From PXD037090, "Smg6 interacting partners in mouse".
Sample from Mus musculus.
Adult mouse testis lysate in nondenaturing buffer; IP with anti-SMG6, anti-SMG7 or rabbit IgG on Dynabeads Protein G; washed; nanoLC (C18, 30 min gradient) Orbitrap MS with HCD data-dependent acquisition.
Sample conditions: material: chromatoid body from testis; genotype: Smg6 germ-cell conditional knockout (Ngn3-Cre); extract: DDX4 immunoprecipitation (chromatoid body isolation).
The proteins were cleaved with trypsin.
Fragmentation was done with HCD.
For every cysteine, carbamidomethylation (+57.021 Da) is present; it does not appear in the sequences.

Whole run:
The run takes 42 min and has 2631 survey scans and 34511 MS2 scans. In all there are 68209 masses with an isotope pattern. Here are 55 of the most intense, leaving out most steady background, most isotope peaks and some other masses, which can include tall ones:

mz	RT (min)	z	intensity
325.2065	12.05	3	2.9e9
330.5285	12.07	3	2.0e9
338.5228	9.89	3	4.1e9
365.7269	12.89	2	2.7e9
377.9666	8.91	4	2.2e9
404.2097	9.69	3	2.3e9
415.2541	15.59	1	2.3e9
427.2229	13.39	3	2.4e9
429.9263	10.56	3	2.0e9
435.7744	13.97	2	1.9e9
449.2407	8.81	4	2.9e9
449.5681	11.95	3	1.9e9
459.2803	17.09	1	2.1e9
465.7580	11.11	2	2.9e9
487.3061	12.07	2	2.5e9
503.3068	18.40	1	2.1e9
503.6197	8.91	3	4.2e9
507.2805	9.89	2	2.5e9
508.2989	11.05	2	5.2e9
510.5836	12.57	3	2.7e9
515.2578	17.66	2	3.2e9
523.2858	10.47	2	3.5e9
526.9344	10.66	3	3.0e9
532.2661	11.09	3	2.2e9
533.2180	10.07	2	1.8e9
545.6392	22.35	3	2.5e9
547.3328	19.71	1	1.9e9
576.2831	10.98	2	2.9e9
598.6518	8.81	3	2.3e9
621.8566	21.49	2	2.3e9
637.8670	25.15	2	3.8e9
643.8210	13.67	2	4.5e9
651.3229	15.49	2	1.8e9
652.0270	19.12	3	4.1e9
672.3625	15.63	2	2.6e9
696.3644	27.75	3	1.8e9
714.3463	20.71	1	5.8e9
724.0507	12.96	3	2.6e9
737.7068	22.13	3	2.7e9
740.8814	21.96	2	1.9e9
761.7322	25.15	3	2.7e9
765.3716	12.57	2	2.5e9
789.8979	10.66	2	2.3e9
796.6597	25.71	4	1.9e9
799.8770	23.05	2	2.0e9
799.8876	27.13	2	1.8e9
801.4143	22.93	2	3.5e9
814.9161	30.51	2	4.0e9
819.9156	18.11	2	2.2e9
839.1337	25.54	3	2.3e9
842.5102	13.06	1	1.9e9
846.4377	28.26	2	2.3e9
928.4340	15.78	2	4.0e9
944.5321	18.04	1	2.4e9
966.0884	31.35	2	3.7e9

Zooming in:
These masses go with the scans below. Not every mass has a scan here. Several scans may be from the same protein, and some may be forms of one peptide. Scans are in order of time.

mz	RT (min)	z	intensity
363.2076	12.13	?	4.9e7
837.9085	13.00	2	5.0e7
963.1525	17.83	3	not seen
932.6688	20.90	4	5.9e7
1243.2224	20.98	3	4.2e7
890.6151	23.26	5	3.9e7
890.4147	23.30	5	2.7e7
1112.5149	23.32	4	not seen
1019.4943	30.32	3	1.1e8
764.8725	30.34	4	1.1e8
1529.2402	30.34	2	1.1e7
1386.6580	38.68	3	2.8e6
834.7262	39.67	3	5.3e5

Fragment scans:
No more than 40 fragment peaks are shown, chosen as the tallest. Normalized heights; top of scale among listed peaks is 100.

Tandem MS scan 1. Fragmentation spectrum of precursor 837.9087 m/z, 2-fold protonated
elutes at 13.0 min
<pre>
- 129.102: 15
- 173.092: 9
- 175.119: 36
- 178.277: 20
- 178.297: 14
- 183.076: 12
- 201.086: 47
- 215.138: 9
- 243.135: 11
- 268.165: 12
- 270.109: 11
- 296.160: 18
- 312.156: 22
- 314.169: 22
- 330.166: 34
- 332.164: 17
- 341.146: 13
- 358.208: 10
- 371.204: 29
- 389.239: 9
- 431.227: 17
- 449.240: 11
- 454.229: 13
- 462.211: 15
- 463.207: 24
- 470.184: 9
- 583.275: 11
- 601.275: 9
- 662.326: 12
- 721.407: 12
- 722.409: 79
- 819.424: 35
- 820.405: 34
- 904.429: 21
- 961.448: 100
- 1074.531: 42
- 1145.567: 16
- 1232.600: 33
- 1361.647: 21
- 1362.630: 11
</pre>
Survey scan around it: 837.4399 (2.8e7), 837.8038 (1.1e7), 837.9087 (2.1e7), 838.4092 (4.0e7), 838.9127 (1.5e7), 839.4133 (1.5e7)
Rank 1: EAIESAIGGNAYQHSK
ID confidence: 99%
Other possibilities: none found
Peak labels:
129.102: y1-H2O
173.092: a2
183.076: b2-H2O
201.086: b2
215.138: internal-IE-CO
243.135: internal-IE
296.160: b3-H2O
312.156: internal-IES-H2O
314.169: b3
330.166: internal-IES
371.204: y3
583.275: b6-H2O
601.275: b6
662.326: y5
904.429: y8
961.448: y9
1074.531: y10
1145.567: y11
1232.600: y12
1361.647: y13

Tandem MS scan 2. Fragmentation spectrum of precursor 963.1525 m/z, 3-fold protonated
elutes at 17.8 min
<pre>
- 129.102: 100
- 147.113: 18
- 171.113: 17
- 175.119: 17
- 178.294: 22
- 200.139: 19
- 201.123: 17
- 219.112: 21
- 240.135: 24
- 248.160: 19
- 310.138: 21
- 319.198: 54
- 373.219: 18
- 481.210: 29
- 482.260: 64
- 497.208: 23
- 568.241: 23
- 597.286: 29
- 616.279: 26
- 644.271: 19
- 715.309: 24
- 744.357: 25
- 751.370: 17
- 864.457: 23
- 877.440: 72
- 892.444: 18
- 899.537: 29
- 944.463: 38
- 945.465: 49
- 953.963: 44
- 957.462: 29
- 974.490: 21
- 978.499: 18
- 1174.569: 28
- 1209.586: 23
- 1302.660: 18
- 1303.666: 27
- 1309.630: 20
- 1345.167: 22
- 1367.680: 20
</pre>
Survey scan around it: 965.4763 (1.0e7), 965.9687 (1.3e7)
Rank 1: AKASLNGADIYSGCCTLKIEYAKPTR
ID confidence: 60%
Other possibilities: none found
Peak labels:
175.119: y1
200.139: b2
373.219: y3
864.457: y7
892.444: y15++
1174.569: b12-NH3

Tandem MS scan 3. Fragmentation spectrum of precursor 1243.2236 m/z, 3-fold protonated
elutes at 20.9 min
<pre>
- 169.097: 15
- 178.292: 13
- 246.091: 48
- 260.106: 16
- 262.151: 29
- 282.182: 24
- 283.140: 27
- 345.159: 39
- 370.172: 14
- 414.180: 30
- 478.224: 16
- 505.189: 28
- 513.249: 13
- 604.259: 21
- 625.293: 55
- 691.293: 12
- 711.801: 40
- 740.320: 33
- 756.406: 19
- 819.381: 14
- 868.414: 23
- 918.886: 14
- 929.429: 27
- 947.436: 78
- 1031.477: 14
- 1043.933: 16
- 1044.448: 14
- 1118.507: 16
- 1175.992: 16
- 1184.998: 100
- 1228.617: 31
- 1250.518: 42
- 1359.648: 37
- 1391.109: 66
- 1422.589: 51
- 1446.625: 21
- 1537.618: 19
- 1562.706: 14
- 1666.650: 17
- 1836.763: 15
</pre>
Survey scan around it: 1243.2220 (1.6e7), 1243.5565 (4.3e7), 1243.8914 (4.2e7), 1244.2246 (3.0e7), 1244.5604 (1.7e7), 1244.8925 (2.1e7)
Rank 1: MNVCVSKQPAIMPGQSYGLEDGSCSYKDFSESR
ID confidence: 99%
Other possibilities: none found
Peak labels:
169.097: internal-PA
246.091: b2
260.106: internal-VC
262.151: y2
282.182: internal-PAI
283.140: internal-PGQ
345.159: b3
370.172: internal-PGQS
414.180: internal-MPGQ
478.224: y4
505.189: b4
604.259: b5
625.293: y5
691.293: b6
711.801: y12++
740.320: y6
819.381: b7
868.414: y7
918.886: y16++
929.429: b8-H2O
947.436: b8
1031.477: y8
1043.933: y18++
1118.507: y9
1175.992: y21-H2O++
1184.998: y21++
1228.617: b11
1250.518: y22++
1359.648: b12
1391.109: y25++
1422.589: y12
1446.625: y26-NH3++
1537.618: y13
1562.706: y28++
1666.650: y14
1836.763: y16

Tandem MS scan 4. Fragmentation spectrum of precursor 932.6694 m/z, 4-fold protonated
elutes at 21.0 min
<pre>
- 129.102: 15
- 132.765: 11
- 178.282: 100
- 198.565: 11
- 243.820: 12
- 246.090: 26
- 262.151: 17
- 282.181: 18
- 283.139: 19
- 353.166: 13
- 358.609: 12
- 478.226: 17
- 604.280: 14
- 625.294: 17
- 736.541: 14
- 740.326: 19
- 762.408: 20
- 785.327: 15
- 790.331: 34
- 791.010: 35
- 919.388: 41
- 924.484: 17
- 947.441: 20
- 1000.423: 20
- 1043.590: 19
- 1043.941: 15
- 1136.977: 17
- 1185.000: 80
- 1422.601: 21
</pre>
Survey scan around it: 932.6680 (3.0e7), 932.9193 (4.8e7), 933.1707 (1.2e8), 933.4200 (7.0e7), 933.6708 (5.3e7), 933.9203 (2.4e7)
The same neutral mass as scan 3, in a different charge state and at about the same time. The peaks in common include scan 3's b8, y2, y4, y5, y6, y12, y18++ and y21++.
Rank 1: MNVCVSKQPAIMPGQSYGLEDGSCSYKDFSESR
ID confidence: 90%
Other possibilities: none found
Peak labels:
246.090: b2
262.151: y2
282.181: internal-PAI
283.139: internal-PGQ
478.226: y4
625.294: y5
740.326: y6
790.331: y21+++
947.441: b8
1000.423: y17++
1043.941: y18++
1185.000: y21++
1422.601: y12

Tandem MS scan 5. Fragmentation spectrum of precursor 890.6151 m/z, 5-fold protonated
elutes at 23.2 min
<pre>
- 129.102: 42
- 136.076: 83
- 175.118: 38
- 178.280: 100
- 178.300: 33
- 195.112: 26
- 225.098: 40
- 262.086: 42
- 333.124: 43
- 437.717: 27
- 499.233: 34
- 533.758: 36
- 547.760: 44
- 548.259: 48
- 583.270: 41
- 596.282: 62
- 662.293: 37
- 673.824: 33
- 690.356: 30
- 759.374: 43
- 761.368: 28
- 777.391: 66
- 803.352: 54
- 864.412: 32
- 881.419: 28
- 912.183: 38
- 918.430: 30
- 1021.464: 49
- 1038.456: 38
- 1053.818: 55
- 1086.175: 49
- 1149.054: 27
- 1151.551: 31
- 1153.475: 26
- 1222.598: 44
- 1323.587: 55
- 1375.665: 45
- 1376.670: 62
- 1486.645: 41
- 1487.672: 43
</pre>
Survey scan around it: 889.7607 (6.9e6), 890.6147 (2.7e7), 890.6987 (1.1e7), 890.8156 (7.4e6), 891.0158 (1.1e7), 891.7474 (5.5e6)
Rank 1: YGPQYGHPPPPPPPPDYGPHADSPVLMVYGLDQSKMNCDR selected as M+2
ID confidence: 90%
Other possibilities: none found
Peak labels:
136.076: Imm-Y
175.118: y1
195.112: internal-PP
499.233: b9++
547.760: b10++
548.259: b10++ isotope
596.282: b11++
662.293: y11++
803.352: b7
918.430: y24+++
1021.464: y27+++
1038.456: y8
1053.818: y28+++
1086.175: y29+++
1153.475: y9
1323.587: y11
1486.645: y12

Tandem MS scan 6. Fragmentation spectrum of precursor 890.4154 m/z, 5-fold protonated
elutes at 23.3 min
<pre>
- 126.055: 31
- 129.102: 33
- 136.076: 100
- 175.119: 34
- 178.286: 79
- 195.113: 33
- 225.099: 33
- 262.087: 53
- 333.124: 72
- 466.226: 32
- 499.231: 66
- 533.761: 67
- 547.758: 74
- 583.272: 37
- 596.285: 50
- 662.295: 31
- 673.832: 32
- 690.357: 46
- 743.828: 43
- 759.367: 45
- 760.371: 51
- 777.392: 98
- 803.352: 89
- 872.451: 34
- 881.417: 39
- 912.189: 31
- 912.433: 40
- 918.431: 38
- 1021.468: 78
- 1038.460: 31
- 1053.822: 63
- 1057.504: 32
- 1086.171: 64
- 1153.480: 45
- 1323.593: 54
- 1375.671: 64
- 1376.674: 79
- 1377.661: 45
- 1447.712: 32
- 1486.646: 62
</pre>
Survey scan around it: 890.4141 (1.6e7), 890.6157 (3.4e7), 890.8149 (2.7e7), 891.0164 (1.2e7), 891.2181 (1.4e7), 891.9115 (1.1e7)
Rank 1: YGPQYGHPPPPPPPPDYGPHADSPVLMVYGLDQSKMNCDR selected as M+1
ID confidence: 90%
Other possibilities: none found
Peak labels:
136.076: Imm-Y
175.119: y1
195.113: internal-PP
499.231: b9++
547.758: b10++
596.285: b11++
662.295: y11++
743.828: y12++
803.352: b7
918.431: y24+++
1021.468: y27+++
1053.822: y28+++
1086.171: y29+++
1153.480: y9
1323.593: y11
1486.646: y12

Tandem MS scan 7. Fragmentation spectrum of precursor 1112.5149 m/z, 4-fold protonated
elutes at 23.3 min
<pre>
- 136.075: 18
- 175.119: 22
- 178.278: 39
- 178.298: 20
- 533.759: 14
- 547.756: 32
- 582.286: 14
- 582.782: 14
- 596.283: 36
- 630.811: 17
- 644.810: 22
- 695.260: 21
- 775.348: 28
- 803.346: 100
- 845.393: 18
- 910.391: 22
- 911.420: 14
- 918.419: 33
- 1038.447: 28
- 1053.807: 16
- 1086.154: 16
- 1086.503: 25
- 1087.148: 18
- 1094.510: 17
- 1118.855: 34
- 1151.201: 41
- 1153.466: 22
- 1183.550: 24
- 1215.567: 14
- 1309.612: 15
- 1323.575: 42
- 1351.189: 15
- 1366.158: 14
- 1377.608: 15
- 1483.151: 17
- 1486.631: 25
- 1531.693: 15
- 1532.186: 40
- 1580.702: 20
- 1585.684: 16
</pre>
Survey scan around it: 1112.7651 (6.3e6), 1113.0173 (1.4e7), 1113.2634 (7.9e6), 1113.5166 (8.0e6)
Rank 1: YGPQYGHPPPPPPPPDYGPHADSPVLMVYGLDQSKMNCDR
ID confidence: 90%
Other possibilities: none found
Peak labels:
136.075: Imm-Y
175.119: y1
547.756: b10++
596.283: b11++
644.810: b12++
695.260: y5
775.348: a7
803.346: b7
910.391: y7
918.419: y24+++
1038.447: y8
1053.807: y28+++
1086.154: y29+++
1094.510: b10
1153.466: y9
1215.567: y33+++
1309.612: b25++
1323.575: y11
1366.158: b26++
1483.151: y26++
1486.631: y12
1531.693: y27++
1532.186: y27++ isotope

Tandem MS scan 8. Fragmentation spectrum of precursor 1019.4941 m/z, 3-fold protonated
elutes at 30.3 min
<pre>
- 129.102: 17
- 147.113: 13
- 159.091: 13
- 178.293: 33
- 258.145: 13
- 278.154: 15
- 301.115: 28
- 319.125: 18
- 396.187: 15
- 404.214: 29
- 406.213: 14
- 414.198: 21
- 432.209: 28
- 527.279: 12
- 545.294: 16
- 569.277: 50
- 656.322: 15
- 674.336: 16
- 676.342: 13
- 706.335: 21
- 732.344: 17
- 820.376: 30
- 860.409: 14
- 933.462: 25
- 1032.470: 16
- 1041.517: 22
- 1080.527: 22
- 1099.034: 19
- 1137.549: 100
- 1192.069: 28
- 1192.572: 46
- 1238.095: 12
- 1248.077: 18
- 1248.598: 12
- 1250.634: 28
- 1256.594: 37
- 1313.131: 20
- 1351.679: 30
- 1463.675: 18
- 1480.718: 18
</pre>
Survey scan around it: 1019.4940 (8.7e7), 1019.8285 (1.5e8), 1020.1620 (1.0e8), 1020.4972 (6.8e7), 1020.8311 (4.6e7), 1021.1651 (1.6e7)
Rank 1: SSSGLLEWDSKSDALETLGFLNHYQMK
ID confidence: 99%
Other possibilities: none found
Peak labels:
129.102: y1-H2O
147.113: y1
159.091: Imm-W
258.145: internal-SGL
278.154: y2
301.115: b4-H2O
319.125: b4
404.214: a5
406.213: y3
414.198: b5-H2O
432.209: b5
527.279: b6-H2O
545.294: b6
569.277: y4
656.322: b7-H2O
674.336: b7
676.342: y11++
706.335: y5
732.344: b14++
820.376: y6
860.409: b8
933.462: y7
1041.517: y18++
1080.527: y8
1099.034: y19++
1137.549: y9
1192.069: y20++
1192.572: y20++ isotope
1248.077: y21-NH3++
1250.634: y10
1256.594: y21++
1313.131: y22++
1351.679: y11
1463.675: b14
1480.718: y12

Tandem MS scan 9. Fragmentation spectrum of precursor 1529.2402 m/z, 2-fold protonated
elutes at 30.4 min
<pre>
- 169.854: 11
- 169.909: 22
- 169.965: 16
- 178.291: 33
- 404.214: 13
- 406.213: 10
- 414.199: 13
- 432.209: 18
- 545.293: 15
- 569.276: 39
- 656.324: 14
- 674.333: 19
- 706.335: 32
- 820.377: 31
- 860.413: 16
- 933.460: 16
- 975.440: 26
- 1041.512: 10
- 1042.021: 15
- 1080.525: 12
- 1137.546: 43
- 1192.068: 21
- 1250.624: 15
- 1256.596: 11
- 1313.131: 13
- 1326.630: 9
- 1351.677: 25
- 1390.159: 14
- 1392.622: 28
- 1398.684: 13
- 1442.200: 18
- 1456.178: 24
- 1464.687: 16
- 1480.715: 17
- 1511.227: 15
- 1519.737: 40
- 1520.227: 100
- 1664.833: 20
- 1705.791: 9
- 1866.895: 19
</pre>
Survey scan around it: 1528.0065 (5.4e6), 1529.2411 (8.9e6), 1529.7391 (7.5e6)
Rank 1: SSSGLLEWDSKSDALETLGFLNHYQMK selected as M+1
ID confidence: 99%
Other possibilities: none found
Peak labels:
404.214: a5
406.213: y3
414.199: b5-H2O
432.209: b5
545.293: b6
569.276: y4
656.324: b7-H2O
674.333: b7
706.335: y5
820.377: y6
860.413: b8
933.460: y7
975.440: b9
1041.512: y18++
1042.021: y18++ isotope
1080.525: y8
1137.546: y9
1192.068: y20++
1250.624: y10
1256.596: y21++
1313.131: y22++
1351.677: y11
1390.159: b25++
1392.622: b13
1480.715: y12
1519.737: prec-H2O++
1520.227: prec-NH3++
1664.833: y14
1705.791: b16
1866.895: y16

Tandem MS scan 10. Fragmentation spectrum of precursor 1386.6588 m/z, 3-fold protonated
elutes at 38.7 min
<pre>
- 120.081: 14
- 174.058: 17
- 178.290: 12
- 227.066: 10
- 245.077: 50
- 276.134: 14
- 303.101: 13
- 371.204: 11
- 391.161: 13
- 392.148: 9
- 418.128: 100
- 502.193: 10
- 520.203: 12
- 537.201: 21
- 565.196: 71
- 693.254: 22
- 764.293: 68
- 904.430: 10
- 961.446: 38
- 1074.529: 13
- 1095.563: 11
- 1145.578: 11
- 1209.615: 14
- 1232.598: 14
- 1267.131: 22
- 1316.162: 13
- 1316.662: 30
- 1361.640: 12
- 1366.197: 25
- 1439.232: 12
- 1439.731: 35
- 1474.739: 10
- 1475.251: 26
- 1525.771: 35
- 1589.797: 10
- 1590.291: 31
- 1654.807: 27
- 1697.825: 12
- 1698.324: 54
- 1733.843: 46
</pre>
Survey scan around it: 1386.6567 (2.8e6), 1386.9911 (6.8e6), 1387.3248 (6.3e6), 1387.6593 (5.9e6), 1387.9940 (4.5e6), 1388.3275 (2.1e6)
Relative to scan 1, the neutral mass is about 2483.15 Da heavier. Recurring here: scan 1's y3, y8, y9, y10, y11, y12 and y13.
Rank 1: [+42.0106]-MEDFQASEETAFVVDEVSSIVKEAIESAIGGNAYQHSK
ID confidence: 90%
Other possibilities: none found
Peak labels:
120.081: Imm-F
174.058: b1
227.066: internal-ED-H2O
245.077: internal-ED
276.134: internal-FQ
303.101: b2
371.204: y3
391.161: internal-DFQ
392.148: internal-EDF
418.128: b3
520.203: internal-EDFQ
537.201: a4
565.196: b4
693.254: b5
764.293: b6
904.430: y8
961.446: y9
1074.529: y10
1145.578: y11
1232.598: y12
1316.162: y25++
1316.662: y25++ isotope
1361.640: y13
1439.232: y27++
1439.731: y27++ isotope
1474.739: y14
1589.797: y30++
1590.291: y30++ isotope
1697.825: y32++

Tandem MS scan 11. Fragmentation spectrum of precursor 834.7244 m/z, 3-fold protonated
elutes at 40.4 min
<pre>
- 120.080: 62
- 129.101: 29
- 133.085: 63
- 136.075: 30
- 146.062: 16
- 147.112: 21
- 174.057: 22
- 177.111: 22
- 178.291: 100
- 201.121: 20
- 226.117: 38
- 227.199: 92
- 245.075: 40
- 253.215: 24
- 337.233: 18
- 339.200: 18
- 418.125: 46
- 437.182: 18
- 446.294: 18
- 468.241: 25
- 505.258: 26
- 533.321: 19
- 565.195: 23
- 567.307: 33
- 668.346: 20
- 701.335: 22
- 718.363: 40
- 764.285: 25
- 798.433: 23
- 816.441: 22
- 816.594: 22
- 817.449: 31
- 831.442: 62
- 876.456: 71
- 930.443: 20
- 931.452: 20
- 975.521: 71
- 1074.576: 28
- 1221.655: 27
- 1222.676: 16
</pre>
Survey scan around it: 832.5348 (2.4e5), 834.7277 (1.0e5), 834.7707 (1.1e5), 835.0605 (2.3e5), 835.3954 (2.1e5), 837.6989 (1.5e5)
Relative to scan 10, this peptide measures about 1655.80 Da lighter. Recurring here: that scan's b1, b3, b4 and b6.
Rank 1: [+42.0106]-MEDFQASEETAFVVDEVSSIVK
ID confidence: 90%
Other possibilities: none found
Peak labels:
120.080: Imm-F
129.101: y1-H2O
146.062: a1
147.112: y1
174.057: b1
418.125: b3
446.294: y4
533.321: y5
565.195: b4
764.285: b6
876.456: y8
975.521: y9
1074.576: y10
1221.655: y11

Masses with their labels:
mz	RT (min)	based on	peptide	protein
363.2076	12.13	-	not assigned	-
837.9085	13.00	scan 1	EAIESAIGGNAYQHSK	Dynlt1
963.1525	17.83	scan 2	AKASLNGADIYSGCCTLKIEYAKPTR (uncertain)	Hnrnpl, if the peptide is right
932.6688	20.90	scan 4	MNVCVSKQPAIMPGQSYGLEDGSCSYKDFSESR	Hnrnpl
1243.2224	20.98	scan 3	MNVCVSKQPAIMPGQSYGLEDGSCSYKDFSESR	Hnrnpl
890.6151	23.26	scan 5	YGPQYGHPPPPPPPPDYGPHADSPVLMVYGLDQSKMNCDR selected as M+2	Hnrnpl
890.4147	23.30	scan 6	YGPQYGHPPPPPPPPDYGPHADSPVLMVYGLDQSKMNCDR selected as M+1	Hnrnpl
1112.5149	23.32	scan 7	YGPQYGHPPPPPPPPDYGPHADSPVLMVYGLDQSKMNCDR	Hnrnpl
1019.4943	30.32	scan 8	SSSGLLEWDSKSDALETLGFLNHYQMK	Hnrnpl
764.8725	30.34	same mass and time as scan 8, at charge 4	SSSGLLEWDSKSDALETLGFLNHYQMK	Hnrnpl
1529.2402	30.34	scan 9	SSSGLLEWDSKSDALETLGFLNHYQMK selected as M+1	Hnrnpl
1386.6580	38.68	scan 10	[+42.0106]-MEDFQASEETAFVVDEVSSIVKEAIESAIGGNAYQHSK	Dynlt1
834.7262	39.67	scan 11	[+42.0106]-MEDFQASEETAFVVDEVSSIVK	Dynlt1

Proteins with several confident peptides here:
- Scans 1, 10 and 11: 3 peptides of Dynein light chain Tctex-type 1 (Dynlt1, P51807). These scans cover residues 1-38 of its 113 residues.
- Scans 3, 4, 5, 6, 7, 8 and 9: 3 peptides of Heterogeneous nuclear ribonucleoprotein L (Hnrnpl, Q8R081). These scans cover residues 356-395, 446-478 and 539-565 of its 586 residues. Scan 2 may belong here too.